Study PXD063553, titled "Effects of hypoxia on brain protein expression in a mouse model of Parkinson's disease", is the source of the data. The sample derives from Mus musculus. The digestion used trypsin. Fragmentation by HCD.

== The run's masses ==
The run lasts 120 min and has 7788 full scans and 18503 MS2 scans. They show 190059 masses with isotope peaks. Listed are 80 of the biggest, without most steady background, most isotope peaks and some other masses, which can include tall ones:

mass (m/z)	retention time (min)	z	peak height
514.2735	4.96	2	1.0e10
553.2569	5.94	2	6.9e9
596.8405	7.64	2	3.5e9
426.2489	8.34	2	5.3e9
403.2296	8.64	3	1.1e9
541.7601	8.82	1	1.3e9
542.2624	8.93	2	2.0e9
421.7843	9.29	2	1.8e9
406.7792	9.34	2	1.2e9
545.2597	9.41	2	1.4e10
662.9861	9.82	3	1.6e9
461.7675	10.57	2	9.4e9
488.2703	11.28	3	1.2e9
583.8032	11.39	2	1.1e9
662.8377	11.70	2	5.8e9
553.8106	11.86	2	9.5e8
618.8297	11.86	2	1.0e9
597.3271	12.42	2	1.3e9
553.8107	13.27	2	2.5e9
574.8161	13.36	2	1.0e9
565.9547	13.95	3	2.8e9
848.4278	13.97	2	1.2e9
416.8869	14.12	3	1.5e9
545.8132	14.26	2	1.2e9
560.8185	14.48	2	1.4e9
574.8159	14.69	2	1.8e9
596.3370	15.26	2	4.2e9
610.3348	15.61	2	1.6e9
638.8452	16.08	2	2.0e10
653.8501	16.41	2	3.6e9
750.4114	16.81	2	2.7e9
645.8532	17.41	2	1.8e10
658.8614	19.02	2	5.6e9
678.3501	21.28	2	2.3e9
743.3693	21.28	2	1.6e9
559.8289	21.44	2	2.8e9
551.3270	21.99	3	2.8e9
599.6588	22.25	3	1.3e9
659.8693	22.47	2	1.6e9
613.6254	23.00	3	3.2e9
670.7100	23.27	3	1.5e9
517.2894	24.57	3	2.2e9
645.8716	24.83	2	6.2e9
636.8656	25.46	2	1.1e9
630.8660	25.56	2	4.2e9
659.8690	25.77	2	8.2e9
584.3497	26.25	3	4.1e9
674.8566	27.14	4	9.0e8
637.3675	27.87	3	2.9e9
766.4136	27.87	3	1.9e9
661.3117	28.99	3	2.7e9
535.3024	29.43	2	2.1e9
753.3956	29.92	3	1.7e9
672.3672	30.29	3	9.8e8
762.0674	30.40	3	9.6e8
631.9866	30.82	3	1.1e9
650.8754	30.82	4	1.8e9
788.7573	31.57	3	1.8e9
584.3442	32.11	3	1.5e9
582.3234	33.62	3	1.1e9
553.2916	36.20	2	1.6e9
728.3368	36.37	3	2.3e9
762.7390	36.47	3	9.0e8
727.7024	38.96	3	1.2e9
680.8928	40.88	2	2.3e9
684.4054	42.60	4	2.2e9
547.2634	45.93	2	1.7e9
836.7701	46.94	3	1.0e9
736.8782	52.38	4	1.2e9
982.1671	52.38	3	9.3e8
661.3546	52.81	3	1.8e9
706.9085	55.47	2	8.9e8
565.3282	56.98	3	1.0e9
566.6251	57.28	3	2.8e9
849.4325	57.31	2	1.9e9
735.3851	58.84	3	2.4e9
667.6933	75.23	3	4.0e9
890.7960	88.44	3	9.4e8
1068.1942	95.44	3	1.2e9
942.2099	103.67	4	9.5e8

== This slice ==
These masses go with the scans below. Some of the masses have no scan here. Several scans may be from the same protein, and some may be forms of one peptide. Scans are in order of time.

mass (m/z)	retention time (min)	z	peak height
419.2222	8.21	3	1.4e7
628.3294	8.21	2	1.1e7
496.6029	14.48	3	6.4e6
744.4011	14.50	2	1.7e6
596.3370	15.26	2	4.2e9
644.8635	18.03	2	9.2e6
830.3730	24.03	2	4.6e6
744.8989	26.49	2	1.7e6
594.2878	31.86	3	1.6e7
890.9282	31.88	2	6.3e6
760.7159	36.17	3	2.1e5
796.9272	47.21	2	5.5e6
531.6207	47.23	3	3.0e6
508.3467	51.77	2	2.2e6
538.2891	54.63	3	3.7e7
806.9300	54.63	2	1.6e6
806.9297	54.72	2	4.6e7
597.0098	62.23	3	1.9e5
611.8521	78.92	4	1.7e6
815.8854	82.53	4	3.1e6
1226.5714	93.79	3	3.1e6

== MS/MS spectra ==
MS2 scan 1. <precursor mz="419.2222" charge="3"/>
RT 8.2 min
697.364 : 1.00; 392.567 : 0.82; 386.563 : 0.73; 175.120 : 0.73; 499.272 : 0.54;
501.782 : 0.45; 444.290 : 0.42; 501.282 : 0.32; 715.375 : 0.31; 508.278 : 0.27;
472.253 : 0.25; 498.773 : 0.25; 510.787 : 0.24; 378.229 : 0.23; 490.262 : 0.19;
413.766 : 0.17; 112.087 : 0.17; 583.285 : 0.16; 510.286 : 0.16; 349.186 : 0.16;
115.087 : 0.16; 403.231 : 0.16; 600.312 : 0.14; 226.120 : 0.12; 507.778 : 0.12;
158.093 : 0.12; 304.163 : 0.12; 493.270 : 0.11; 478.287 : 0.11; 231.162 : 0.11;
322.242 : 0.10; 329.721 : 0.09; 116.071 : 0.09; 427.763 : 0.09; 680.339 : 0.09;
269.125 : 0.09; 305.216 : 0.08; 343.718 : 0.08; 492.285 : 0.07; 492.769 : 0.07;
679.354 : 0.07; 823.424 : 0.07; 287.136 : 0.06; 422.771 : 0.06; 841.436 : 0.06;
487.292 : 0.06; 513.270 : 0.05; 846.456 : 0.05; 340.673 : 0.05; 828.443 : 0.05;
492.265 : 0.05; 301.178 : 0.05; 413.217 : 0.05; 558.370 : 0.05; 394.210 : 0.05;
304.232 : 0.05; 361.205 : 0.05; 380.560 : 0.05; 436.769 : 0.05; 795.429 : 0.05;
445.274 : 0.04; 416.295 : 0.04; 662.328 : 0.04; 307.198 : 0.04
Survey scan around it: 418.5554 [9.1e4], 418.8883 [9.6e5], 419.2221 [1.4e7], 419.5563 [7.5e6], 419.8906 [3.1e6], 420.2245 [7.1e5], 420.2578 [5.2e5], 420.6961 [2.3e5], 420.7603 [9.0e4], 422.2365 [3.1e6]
Identified fragments: y6-H3PO4 (697.364) | precursor-H3PO4^3 (386.563) | y1 (175.120) | y4-H3PO4 (472.253) | b4-H3PO4^2 (378.229) | R-NH3 immonium (112.087) | y6-H3PO4^2 (349.186) | y3 (403.231) | y5-H3PO4 (600.312) | y1-NH3 (158.093) | y2 (304.163) | b1^2 (231.162) | b5-H3PO4^2 (427.763) | cleaved tag (305.216) | b3^2 (343.718) | b6-H3PO4^2 (492.285) | y2-NH3 (287.136) | precursor-H2O^3 (413.217) | b2 (558.370)
Top hit: (tmtpro)-RPQS(ph)VER
Match confidence: near certain

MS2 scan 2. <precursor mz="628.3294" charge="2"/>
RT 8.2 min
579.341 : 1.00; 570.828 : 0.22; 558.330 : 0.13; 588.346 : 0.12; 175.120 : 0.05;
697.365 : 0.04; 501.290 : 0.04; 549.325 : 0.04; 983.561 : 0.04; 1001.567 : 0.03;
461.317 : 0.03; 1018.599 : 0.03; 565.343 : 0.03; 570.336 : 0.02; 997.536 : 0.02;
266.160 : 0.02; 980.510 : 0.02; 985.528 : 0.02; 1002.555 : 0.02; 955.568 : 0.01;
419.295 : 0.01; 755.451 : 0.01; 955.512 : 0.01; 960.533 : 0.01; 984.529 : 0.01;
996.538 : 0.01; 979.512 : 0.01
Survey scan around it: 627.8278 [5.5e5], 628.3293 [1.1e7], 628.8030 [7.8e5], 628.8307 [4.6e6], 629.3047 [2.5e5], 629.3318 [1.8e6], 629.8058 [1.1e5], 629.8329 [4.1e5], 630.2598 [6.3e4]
Identified fragments: precursor-H3PO4^2 (579.341) | y1 (175.120) | y6-H3PO4 (697.365) | b6-H3PO4 (983.561) | b1 (461.317) | b4-H3PO4 (755.451)
Top hit: (tmtpro)-RPQS(ph)VER
Match confidence: near certain

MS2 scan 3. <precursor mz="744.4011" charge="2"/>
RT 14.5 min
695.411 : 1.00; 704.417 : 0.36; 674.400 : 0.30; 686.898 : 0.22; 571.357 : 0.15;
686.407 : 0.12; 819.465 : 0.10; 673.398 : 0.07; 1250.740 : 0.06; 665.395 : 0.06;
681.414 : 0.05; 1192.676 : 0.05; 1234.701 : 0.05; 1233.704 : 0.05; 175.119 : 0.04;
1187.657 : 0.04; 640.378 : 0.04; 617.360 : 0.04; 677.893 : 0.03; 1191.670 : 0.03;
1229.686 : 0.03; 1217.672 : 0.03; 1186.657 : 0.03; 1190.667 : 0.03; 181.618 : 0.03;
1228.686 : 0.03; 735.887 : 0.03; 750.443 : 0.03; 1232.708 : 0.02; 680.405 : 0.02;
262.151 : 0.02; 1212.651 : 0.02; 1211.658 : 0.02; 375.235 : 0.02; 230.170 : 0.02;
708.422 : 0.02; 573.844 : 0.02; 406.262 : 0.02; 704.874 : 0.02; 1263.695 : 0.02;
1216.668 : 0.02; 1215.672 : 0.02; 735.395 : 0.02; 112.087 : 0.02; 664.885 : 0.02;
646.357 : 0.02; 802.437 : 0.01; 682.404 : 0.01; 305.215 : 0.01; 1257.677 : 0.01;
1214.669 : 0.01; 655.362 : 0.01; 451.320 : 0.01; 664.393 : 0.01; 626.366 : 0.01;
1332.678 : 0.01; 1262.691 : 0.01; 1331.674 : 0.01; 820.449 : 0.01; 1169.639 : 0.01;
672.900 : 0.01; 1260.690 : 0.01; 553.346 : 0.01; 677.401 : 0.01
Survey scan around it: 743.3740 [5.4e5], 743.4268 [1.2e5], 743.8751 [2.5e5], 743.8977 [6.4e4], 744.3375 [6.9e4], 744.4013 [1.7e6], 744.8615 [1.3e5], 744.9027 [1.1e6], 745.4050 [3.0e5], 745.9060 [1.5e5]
Identified fragments: precursor-H3PO4^2 (695.411) | y5 (571.357) | b5-H3PO4 (819.465) | y1 (175.119) | y6-H3PO4 (640.378) | precursor-NH3^2 (735.887) | b4 (750.443) | y2 (262.151) | y3 (375.235) | b1 (406.262) | precursor-H2O^2 (735.395) | R-NH3 immonium (112.087) | cleaved tag (305.215) | y5-H2O (553.346)
Top hit: (tmtpro)-TTSRS(ph)PVLSR
Match confidence: near certain

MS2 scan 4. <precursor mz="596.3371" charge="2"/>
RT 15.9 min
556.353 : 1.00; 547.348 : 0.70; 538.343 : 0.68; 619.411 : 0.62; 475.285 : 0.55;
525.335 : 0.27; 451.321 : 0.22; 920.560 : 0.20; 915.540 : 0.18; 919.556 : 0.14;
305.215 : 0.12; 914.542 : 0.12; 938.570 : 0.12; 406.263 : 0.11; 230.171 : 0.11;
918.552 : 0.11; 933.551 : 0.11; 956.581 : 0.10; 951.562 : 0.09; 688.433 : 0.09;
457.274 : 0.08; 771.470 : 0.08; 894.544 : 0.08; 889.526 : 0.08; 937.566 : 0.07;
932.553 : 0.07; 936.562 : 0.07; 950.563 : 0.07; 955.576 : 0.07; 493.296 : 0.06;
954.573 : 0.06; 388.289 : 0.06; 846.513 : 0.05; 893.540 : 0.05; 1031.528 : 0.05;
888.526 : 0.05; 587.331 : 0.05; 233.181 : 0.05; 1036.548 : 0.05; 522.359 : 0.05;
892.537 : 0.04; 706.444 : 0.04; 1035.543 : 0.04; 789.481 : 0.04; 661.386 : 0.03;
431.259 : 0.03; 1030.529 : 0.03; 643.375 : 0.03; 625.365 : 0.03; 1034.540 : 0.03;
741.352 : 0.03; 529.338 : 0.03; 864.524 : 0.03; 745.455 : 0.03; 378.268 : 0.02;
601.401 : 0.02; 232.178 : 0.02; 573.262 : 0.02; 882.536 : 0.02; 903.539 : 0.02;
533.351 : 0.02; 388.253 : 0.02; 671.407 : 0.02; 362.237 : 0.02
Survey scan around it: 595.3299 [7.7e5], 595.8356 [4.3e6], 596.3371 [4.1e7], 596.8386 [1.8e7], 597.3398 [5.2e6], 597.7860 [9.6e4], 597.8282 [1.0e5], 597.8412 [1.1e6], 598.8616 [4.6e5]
Identified fragments: no assignments
Top hit: not identified

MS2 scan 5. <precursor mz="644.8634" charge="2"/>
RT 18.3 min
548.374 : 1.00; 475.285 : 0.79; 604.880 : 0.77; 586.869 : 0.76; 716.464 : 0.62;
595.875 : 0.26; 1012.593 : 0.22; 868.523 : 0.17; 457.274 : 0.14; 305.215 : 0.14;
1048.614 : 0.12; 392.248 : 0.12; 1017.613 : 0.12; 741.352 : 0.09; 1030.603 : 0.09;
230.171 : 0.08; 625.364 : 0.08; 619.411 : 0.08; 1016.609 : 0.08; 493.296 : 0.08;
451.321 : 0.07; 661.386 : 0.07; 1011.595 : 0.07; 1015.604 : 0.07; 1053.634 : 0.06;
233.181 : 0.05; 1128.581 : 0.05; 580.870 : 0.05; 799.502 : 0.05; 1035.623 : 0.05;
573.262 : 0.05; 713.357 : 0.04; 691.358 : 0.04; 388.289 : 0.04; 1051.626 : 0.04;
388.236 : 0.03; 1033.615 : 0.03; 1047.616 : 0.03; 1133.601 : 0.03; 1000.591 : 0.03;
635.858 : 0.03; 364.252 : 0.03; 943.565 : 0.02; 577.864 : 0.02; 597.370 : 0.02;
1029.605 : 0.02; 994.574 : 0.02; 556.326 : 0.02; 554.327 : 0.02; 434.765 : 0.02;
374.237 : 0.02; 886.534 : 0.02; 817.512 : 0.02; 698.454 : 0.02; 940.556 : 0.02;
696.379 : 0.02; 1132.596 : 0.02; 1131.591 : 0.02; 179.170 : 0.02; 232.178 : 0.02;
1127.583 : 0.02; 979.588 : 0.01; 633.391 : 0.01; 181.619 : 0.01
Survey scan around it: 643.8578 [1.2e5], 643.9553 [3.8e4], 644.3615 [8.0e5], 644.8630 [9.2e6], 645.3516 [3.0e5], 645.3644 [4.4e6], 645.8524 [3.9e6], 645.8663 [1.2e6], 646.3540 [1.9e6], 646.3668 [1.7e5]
Identified fragments: no assignments
Top hit: unknown

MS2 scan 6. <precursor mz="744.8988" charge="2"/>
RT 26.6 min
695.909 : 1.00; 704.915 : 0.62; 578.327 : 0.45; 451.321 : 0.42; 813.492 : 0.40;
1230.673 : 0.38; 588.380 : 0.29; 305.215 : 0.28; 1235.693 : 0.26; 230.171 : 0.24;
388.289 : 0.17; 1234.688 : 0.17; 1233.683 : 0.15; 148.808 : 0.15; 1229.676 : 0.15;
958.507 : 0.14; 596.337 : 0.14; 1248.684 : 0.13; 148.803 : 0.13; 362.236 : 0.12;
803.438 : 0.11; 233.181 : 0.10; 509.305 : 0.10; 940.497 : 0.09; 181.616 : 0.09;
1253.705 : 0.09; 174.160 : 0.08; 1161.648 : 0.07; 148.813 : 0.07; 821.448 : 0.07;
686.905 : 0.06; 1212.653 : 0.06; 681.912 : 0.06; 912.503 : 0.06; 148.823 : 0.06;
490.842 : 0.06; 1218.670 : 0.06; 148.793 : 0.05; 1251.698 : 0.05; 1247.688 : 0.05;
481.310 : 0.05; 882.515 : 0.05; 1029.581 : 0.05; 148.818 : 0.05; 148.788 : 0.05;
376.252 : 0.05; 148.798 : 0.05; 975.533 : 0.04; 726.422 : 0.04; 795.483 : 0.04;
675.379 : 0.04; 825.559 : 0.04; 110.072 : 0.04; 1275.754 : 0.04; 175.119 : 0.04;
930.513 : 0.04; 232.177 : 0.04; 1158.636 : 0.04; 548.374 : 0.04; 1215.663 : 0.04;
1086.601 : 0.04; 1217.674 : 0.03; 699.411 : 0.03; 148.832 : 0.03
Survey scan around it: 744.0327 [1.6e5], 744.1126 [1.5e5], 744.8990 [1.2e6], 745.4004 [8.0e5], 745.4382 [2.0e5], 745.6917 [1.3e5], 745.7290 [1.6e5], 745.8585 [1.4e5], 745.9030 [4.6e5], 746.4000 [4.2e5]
Identified fragments: precursor-H3PO4^2 (695.909) | b3-H3PO4 (578.327) | y1 (451.321) | y4 (813.492) | y2 (588.380) | cleaved tag (305.215) | b1 (362.236) | b5-H3PO4 (803.438) | b2 (509.305) | b6-H3PO4 (940.497) | a2 (481.310) | y5-H3PO4 (882.515) | y6-H3PO4 (1029.581) | y4-H2O (795.483) | b4-H3PO4 (675.379) | H immonium (110.072) | y3-NH3 (699.411)
Top hit: (tmtpro)-GFS(ph)PQHK(tmtpro)
Match confidence: near certain

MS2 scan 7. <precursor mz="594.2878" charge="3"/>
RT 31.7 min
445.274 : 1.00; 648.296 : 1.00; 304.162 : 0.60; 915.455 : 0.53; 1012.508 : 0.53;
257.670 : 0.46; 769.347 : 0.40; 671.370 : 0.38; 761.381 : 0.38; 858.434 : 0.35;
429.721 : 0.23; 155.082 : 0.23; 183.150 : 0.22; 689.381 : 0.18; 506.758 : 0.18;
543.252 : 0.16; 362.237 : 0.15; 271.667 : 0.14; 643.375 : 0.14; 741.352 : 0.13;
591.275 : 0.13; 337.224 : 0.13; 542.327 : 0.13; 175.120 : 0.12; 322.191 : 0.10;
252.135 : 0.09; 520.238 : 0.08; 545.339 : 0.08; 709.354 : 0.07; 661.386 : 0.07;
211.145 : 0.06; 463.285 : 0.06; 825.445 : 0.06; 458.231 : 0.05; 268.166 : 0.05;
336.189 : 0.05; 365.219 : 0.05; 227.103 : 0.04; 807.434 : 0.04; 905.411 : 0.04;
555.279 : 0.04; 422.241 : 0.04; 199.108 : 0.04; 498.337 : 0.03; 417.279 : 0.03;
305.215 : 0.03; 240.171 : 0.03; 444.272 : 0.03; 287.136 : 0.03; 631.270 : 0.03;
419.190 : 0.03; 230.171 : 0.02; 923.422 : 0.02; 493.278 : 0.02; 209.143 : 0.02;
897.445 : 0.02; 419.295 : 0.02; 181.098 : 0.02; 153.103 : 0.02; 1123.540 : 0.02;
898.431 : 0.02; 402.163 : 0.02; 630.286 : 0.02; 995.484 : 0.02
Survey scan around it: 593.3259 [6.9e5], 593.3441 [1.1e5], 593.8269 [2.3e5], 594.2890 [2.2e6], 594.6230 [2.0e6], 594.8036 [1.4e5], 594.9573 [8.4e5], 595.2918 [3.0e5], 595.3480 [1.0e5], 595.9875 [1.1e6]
Identified fragments: b2-H3PO4 (445.274) | y6 (648.296) | y2 (304.162) | y9 (915.455) | y10 (1012.508) | b4 (769.347) | b4-H3PO4 (671.370) | y7 (761.381) | y8 (858.434) | y8^2 (429.721) | internal PG (155.082) | internal PL-CO (183.150) | y10^2 (506.758) | b2 (543.252) | b1 (362.237) | a4 (741.352) | y5 (591.275) | b3-H3PO4 (542.327) | y1 (175.120) | internal PGP (252.135) | y4 (520.238) | internal PL (211.145) | b6-H3PO4 (825.445) | y9^2 (458.231) | internal GPL (268.166) | internal PGPL (365.219) | internal PE (227.103) | b6-H2O (905.411) | internal PLGATD (555.279) | internal PGPLG (422.241) | internal PE-CO (199.108) | cleaved tag (305.215) | y2-NH3 (287.136) | y6-NH3 (631.270) | y3 (419.190) | b6 (923.422) | internal PGPLGA (493.278) | y9-H2O (897.445) | y11-H2O (1123.540) | y9-NH3 (898.431) | y3-NH3 (402.163) | y6-H2O (630.286) | y10-NH3 (995.484)
Top hit: (tmtpro)-GT(ph)PEPGPLGATDER
Match confidence: near certain

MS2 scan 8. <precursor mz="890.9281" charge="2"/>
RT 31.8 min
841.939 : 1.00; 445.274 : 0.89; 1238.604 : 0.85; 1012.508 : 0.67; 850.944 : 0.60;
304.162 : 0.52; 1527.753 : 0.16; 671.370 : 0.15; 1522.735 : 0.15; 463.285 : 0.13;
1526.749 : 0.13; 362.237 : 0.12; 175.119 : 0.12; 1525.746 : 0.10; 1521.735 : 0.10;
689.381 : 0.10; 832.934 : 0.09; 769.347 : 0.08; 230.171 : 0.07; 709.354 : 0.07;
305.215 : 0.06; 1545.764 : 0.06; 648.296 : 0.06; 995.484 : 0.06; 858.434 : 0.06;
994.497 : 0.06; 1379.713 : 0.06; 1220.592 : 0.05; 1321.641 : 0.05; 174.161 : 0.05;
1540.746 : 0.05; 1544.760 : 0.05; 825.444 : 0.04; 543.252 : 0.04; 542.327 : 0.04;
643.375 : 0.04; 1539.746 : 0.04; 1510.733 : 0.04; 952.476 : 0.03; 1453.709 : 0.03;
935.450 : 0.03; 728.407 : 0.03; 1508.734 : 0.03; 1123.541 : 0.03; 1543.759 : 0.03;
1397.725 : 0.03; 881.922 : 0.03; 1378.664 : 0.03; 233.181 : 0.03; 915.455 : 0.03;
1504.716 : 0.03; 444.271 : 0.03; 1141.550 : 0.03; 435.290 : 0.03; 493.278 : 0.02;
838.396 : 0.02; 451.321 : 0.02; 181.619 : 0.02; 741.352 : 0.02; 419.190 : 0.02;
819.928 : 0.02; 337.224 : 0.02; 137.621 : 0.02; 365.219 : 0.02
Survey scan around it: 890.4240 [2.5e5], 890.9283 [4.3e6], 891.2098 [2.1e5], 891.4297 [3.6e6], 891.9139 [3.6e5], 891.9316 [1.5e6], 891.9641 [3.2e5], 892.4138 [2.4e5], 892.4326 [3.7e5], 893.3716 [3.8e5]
Same neutral mass as scan 7, at another charge and at about the same time. The peaks in common include scan 7's b4, y1, y2, y3, y6, y8, y9 and y10.
Identified fragments: precursor-H3PO4^2 (841.939) | b2-H3PO4 (445.274) | y12 (1238.604) | y10 (1012.508) | y2 (304.162) | b4-H3PO4 (671.370) | b1 (362.237) | y1 (175.119) | b4 (769.347) | cleaved tag (305.215) | y6 (648.296) | y10-NH3 (995.484) | y8 (858.434) | y10-H2O (994.497) | b12-H3PO4 (1379.713) | y12-H2O (1220.592) | y13-H3PO4 (1321.641) | b6-H3PO4 (825.444) | b2 (543.252) | b3-H3PO4 (542.327) | y11-H2O (1123.541) | precursor-H2O^2 (881.922) | y9 (915.455) | y11 (1141.550) | internal PGPLGA (493.278) | a4 (741.352) | y3 (419.190) | internal PGPL (365.219)
Top hit: (tmtpro)-GT(ph)PEPGPLGATDER
Match confidence: near certain

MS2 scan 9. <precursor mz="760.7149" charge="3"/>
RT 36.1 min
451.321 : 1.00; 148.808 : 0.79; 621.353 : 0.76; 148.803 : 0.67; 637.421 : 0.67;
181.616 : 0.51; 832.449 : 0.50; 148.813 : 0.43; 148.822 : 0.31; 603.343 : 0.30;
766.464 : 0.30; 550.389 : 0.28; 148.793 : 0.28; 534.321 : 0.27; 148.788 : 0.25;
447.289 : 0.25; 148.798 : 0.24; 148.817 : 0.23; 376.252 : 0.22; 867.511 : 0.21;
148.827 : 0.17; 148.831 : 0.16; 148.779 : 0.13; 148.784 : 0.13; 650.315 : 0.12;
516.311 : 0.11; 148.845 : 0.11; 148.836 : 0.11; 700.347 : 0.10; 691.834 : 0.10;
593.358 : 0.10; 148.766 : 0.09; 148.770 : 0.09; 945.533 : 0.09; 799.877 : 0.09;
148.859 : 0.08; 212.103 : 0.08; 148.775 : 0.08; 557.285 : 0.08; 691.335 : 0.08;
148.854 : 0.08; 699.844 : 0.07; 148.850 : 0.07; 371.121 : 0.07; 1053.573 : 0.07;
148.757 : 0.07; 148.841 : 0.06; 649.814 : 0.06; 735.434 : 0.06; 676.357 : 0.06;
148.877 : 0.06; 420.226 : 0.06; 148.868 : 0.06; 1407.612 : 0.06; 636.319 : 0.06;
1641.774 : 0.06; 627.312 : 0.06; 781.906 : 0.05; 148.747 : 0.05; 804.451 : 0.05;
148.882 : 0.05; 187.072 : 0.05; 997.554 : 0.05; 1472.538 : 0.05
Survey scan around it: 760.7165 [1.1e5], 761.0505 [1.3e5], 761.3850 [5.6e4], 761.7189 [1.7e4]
Identified fragments: y1 (451.321) | b4 (621.353) | y3 (637.421) | b6 (832.449) | b4-H2O (603.343) | y4 (766.464) | y2 (550.389) | b3 (534.321) | b2 (447.289) | b1 (376.252) | y5 (867.511) | b3-H2O (516.311) | a4 (593.358) | b7 (945.533) | internal PN (212.103) | y7 (1053.573) | y12-H2O (1641.774) | a6 (804.451) | internal GE (187.072)
Top hit: (tmtpro)-AASSPNLS(ph)N(deam)GETESVK(tmtpro)
Match confidence: very likely

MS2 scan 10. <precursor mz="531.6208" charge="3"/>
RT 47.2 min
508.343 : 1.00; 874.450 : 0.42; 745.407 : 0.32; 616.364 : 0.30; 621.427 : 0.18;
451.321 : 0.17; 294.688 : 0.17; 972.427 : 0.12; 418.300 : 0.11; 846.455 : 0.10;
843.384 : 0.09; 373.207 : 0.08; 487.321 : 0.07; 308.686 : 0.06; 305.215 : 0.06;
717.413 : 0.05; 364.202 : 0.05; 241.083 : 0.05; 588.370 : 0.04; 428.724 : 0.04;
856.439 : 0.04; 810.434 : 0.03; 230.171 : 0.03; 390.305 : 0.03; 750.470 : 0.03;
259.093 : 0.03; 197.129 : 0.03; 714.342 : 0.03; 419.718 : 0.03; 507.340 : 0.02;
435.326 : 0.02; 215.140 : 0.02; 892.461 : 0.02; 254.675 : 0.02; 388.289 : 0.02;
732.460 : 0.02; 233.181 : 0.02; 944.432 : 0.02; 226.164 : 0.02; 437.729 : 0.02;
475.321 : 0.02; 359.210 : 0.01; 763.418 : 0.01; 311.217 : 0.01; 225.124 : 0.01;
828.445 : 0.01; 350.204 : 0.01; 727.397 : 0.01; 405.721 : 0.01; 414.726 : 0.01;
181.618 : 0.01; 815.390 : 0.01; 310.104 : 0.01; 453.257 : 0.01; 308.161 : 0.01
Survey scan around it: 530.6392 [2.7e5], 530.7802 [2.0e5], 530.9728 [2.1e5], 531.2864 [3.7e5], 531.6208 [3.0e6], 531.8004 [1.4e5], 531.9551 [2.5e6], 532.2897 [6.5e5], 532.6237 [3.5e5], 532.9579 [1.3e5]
Identified fragments: y2 (508.343) | b5-H3PO4 (874.450) | b4-H3PO4 (745.407) | b3-H3PO4 (616.364) | y3 (621.427) | y1 (451.321) | b5 (972.427) | b1 (418.300) | b4 (843.384) | b2-H3PO4 (487.321) | cleaved tag (305.215) | internal EE-H2O (241.083) | a1 (390.305) | y4 (750.470) | internal EE (259.093) | b3 (714.342) | y2^2 (254.675) | y4-H2O (732.460) | a5 (944.432) | y1^2 (226.164) | y3^2 (311.217) | a4 (815.390)
Top hit: (tmtpro)-IS(ph)EEELGK(tmtpro)
Match confidence: near certain

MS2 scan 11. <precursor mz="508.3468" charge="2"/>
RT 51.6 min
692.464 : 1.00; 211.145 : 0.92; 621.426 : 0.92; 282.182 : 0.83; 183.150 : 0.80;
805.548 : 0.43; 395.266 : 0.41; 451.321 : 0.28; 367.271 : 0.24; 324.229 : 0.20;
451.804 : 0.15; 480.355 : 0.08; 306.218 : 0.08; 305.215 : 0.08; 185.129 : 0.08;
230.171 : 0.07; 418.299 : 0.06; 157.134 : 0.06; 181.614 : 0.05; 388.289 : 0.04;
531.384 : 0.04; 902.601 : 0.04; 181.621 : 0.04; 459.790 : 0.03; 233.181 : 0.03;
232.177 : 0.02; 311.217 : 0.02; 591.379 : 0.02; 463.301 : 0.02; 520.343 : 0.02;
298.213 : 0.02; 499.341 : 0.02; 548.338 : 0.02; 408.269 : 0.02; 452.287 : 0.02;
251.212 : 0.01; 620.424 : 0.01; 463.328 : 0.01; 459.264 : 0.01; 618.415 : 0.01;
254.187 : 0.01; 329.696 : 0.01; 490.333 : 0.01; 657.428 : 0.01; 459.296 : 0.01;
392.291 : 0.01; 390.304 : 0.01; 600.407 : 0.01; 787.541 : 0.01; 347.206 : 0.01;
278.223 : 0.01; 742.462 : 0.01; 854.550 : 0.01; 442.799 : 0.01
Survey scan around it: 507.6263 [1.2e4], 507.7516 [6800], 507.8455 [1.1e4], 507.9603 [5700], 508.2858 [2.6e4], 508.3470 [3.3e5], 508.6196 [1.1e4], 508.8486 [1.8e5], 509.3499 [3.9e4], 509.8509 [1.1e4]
Identified fragments: no assignments
Top hit: no reliable match

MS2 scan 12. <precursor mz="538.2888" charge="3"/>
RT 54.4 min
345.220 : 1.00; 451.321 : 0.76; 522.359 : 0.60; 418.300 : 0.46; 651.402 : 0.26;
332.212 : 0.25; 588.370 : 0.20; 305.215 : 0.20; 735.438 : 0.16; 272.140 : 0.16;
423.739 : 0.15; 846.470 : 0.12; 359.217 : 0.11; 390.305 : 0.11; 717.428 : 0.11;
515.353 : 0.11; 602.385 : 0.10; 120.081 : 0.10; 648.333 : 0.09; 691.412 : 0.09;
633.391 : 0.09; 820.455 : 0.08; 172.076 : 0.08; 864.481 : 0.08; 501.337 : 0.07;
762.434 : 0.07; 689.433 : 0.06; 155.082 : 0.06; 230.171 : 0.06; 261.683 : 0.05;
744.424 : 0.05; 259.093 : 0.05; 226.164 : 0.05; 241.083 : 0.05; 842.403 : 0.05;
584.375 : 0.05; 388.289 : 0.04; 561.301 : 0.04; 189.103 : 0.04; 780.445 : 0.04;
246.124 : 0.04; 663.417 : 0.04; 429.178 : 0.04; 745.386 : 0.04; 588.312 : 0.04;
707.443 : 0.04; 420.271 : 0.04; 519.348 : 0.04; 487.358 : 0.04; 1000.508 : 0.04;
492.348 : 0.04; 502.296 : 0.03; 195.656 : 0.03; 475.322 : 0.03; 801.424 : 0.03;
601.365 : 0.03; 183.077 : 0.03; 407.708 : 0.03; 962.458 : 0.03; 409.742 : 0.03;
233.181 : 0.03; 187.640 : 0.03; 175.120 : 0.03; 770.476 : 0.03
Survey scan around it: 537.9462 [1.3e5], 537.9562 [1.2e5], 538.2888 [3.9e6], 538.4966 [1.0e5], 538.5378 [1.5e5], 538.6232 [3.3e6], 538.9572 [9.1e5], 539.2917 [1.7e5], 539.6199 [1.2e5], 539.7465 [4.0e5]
Identified fragments: y1 (451.321) | y2 (522.359) | b1 (418.300) | y3 (651.402) | b3-H3PO4 (588.370) | cleaved tag (305.215) | b4-H3PO4 (735.438) | a1 (390.305) | F immonium (120.081) | y3-H2O (633.391) | b5-H3PO4 (864.481) | b2-H2O (501.337) | y4-H2O (762.434) | y2^2 (261.683) | internal EE (259.093) | y1^2 (226.164) | internal EE-H2O (241.083) | y4 (780.445) | b2 (519.348) | b5 (962.458)
Top hit: (tmtpro)-ITS(ph)FEEAK(tmtpro)
Match confidence: very likely

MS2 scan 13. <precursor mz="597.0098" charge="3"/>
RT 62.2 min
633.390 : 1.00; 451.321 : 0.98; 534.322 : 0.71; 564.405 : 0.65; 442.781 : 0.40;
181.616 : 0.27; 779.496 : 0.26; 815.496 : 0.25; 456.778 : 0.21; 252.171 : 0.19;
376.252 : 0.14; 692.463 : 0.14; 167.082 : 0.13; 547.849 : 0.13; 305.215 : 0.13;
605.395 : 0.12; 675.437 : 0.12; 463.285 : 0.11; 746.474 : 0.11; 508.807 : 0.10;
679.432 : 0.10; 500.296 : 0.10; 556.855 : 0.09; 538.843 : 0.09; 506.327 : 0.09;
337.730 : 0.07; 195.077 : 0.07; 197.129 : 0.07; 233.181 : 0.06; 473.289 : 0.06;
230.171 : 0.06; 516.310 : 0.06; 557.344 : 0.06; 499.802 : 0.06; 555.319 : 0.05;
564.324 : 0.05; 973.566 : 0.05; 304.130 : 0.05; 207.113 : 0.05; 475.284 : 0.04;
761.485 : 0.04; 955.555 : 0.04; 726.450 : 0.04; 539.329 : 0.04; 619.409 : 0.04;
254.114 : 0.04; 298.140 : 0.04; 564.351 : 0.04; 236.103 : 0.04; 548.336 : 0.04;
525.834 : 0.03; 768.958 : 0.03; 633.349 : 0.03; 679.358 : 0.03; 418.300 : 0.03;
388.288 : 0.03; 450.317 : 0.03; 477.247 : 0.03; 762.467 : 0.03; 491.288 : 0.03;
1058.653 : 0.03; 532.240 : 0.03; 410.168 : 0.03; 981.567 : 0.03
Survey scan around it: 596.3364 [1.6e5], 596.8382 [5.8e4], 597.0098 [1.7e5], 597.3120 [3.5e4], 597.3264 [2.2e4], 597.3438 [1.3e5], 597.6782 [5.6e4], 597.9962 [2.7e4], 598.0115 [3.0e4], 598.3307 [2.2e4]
Identified fragments: b4 (633.390) | y1 (451.321) | b3 (534.322) | y2 (564.405) | y4 (779.496) | b6-H3PO4 (815.496) | b1 (376.252) | y3 (692.463) | cleaved tag (305.215) | a4 (605.395) | y3-NH3 (675.437) | b2 (463.285) | b5 (746.474) | a3 (506.327) | y6-H3PO4^2 (473.289) | b3-H2O (516.310) | y4-H2O (761.485) | precursor-H3PO4^3 (564.351) | y4-NH3 (762.467) | y7-H3PO4 (1058.653)
Top hit: (tmtpro)-ASAVIS(ph)PSQLK(tmtpro)
Match confidence: near certain

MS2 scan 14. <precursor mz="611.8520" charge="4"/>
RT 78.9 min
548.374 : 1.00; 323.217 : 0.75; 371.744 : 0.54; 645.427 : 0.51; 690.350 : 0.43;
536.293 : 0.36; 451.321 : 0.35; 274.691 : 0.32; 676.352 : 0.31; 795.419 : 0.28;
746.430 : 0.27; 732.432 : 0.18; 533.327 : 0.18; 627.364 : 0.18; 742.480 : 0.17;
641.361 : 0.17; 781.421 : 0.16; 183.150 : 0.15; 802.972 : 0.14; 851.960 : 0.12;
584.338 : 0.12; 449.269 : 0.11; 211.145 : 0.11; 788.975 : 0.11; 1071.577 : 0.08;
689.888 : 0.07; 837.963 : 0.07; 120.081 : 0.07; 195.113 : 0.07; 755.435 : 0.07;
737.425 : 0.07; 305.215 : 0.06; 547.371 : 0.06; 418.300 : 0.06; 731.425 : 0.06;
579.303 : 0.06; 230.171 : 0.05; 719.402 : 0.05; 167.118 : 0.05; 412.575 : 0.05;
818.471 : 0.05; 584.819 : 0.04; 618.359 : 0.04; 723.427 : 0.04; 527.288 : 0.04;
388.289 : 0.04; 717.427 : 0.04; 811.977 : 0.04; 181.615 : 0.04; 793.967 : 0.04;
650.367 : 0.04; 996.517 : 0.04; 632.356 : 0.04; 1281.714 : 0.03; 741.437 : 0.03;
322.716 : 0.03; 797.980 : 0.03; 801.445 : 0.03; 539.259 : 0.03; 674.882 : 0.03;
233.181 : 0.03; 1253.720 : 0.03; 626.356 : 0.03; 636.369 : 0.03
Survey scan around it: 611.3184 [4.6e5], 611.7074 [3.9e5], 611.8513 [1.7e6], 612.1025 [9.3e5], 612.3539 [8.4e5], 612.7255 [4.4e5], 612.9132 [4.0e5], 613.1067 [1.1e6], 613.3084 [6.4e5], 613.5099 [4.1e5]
Identified fragments: y2 (548.374) | y3^2 (323.217) | y4^2 (371.744) | y3 (645.427) | b9^2 (690.350) | b7-H3PO4^2 (536.293) | y1 (451.321) | y2^2 (274.691) | b11^2 (795.419) | b11-H3PO4^2 (746.430) | b2 (533.327) | y4 (742.480) | b9-H3PO4^2 (641.361) | internal PI-CO (183.150) | b12-H3PO4^2 (802.972) | b12^2 (851.960) | internal PI (211.145) | b7-H3PO4 (1071.577) | b10-H3PO4^2 (689.888) | internal PP (195.113) | cleaved tag (305.215) | b1 (418.300) | internal PP-CO (167.118) | b4 (818.471) | b8-H3PO4^2 (584.819) | b9-H3PO4 (1281.714) | b4-NH3 (801.445)
Top hit: (tmtpro)-LDERPSS(ph)PIPLLPPPK(tmtpro)
Match confidence: likely
Alternatives: (tmtpro)-LDERPS(ph)SPIPLLPPPK(tmtpro) [long shot]
Same sequence; the site is what is uncertain.

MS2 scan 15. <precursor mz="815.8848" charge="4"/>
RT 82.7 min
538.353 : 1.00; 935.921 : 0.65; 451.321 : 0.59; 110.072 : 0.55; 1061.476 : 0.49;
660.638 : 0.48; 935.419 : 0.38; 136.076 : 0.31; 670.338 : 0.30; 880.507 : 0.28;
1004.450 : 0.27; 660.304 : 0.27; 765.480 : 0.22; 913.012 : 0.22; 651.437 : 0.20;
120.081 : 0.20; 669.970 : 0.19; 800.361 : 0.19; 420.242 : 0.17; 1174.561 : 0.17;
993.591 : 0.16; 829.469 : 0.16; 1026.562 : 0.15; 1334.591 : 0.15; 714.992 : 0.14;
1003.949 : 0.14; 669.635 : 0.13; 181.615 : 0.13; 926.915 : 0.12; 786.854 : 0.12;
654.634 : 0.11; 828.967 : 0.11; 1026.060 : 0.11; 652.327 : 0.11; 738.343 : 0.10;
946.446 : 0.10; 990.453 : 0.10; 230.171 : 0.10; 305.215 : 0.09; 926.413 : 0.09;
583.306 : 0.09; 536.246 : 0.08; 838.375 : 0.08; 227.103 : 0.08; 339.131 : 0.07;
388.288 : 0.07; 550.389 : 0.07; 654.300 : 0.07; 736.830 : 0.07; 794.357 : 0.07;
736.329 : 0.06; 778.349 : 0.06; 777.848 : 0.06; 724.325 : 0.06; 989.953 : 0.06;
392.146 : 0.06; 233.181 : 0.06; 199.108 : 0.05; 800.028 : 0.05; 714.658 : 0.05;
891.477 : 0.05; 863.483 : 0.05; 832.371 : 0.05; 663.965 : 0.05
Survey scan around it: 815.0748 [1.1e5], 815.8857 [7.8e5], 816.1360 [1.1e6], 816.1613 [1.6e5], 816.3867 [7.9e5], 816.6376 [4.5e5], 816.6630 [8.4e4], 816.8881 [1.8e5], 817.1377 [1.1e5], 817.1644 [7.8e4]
Identified fragments: y2 (538.353) | b13-H3PO4^2+i (935.921) | y1 (451.321) | H immonium (110.072) | b6 (1061.476) | b13-H3PO4^2 (935.419) | Y immonium (136.076) | b3 (670.338) | y5 (880.507) | b14-H3PO4^2+i (1004.450) | y4 (765.480) | y3 (651.437) | F immonium (120.081) | b1 (420.242) | b7 (1174.561) | y6 (993.591) | b8 (1334.591) | b14-H3PO4^2 (1003.949) | b10^2 (786.854) | b3-H2O (652.327) | b5 (946.446) | cleaved tag (305.215) | b2 (583.306) | b9^2+i (736.830) | b9^2 (736.329) | b10-H2O^2+i (778.349) | b10-H2O^2 (777.848) | internal FED (392.146) | y5-NH3 (863.483)
Top hit: (tmtpro)-DYSFEDLC(cam)HTIS(ph)DHYLDNLSK(tmtpro)
Match confidence: very likely
Alternatives: (tmtpro)-DYSFEDLC(cam)HT(ph)ISDHYLDNLSK(tmtpro) [long shot]
Same sequence; the site is what is uncertain.

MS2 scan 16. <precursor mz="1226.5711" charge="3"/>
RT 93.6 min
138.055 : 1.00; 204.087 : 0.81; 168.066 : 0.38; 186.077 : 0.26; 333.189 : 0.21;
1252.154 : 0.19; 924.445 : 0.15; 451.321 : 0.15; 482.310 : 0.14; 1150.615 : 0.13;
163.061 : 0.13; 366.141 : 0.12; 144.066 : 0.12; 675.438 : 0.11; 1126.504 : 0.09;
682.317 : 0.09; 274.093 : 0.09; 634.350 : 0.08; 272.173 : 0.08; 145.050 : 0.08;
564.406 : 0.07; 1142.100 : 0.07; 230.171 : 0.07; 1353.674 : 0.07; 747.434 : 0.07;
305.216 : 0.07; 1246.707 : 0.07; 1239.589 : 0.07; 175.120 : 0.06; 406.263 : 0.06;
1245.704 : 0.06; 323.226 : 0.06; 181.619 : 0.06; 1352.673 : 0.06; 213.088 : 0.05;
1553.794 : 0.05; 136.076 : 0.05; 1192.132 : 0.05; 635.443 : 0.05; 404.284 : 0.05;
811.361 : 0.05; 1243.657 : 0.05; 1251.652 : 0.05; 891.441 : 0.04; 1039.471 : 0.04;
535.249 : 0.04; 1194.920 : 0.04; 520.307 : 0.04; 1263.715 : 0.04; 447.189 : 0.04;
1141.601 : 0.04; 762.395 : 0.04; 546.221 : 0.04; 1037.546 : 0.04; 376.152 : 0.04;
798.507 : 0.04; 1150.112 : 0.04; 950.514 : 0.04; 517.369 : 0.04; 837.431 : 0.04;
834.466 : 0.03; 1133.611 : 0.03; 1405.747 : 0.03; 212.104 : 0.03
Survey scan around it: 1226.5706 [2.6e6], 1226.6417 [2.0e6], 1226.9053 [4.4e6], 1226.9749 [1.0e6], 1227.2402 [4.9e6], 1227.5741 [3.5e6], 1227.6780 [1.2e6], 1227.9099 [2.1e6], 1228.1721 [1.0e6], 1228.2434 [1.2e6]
Identified fragments: ox HexNAc fragment (138.055) | ox HexNAc (204.087) | ox HexNAc-2H2O (168.066) | ox HexNAc-H2O (186.077) | y3 (333.189) | y8 (924.445) | ox HexHexNAc (366.141) | ox HexNAc fragment (144.066) | y10 (1126.504) | y6 (682.317) | b3 (634.350) | y12+i (1353.674) | b4 (747.434) | cleaved tag (305.216) | y11 (1239.589) | y1 (175.120) | b1 (406.263) | y12 (1352.673) | y7 (811.361) | Y1^2 (1251.652) | y9 (1039.471) | y5 (535.249) | b2 (520.307) | Y0^2 (1150.112) | b5 (834.466)
Top hit: (tmtpro)-TNNISILLSDLEFSDTGR with an N-glycan of about 1378 Da, composition not settled
Match confidence: very likely

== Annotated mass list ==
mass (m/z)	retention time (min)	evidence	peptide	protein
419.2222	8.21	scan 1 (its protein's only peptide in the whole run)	(tmtpro)-RPQS(ph)VER	Ei24 (rests on one peptide)
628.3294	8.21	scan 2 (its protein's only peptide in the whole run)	(tmtpro)-RPQS(ph)VER	Ei24 (rests on one peptide)
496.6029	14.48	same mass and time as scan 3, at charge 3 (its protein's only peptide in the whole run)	(tmtpro)-TTSRS(ph)PVLSR	Map4k4 (rests on one peptide)
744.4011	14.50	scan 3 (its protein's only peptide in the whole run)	(tmtpro)-TTSRS(ph)PVLSR	Map4k4 (rests on one peptide)
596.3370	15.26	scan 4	not assigned	-
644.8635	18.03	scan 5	not assigned	-
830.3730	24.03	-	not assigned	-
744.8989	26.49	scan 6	(tmtpro)-GFS(ph)PQHK(tmtpro)	Ppp3ca
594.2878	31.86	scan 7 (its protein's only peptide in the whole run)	(tmtpro)-GT(ph)PEPGPLGATDER	Dnpep (rests on one peptide)
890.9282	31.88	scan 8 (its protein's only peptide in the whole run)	(tmtpro)-GT(ph)PEPGPLGATDER	Dnpep (rests on one peptide)
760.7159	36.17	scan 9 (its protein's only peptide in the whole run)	(tmtpro)-AASSPNLS(ph)N(deam)GETESVK(tmtpro)	Map4k4 (rests on one peptide)
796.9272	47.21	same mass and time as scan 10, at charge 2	(tmtpro)-IS(ph)EEELGK(tmtpro)	Anks1b
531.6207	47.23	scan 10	(tmtpro)-IS(ph)EEELGK(tmtpro)	Anks1b
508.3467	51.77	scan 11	not assigned	-
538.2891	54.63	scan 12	(tmtpro)-ITS(ph)FEEAK(tmtpro)	Ppp3ca
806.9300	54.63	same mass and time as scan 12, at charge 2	(tmtpro)-ITS(ph)FEEAK(tmtpro)	Ppp3ca
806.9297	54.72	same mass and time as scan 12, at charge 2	(tmtpro)-ITS(ph)FEEAK(tmtpro)	Ppp3ca
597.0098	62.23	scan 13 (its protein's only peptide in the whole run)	(tmtpro)-ASAVIS(ph)PSQLK(tmtpro)	Kdm4c (rests on one peptide)
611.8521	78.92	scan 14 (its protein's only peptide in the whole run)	(tmtpro)-LDERPSS(ph)PIPLLPPPK(tmtpro) (site uncertain)	Setd1a (rests on one peptide)
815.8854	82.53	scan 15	(tmtpro)-DYSFEDLC(cam)HTIS(ph)DHYLDNLSK(tmtpro) (site uncertain)	Anks1b
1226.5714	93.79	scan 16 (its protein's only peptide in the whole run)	(tmtpro)-TNNISILLSDLEFSDTGR plus an N-glycan near 1378 Da; its composition is open	Scn4b (rests on one peptide)

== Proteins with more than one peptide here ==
- Scans 3 and 9: 2 peptides of Mitogen-activated protein kinase kinase kinase kinase 4 (Map4k4, P97820). These scans cover residues 617-626 and 792-807 of its 1233 residues.
- Scans 6 and 12: 2 peptides of Protein phosphatase 3 catalytic subunit alpha (Ppp3ca, P63328). These scans cover residues 460-474 of its 521 residues.
- Scans 10 and 15: 2 peptides of Ankyrin repeat and sterile alpha motif domain-containing protein 1B (Anks1b, Q8BIZ1). These scans cover residues 342-370 of its 1259 residues.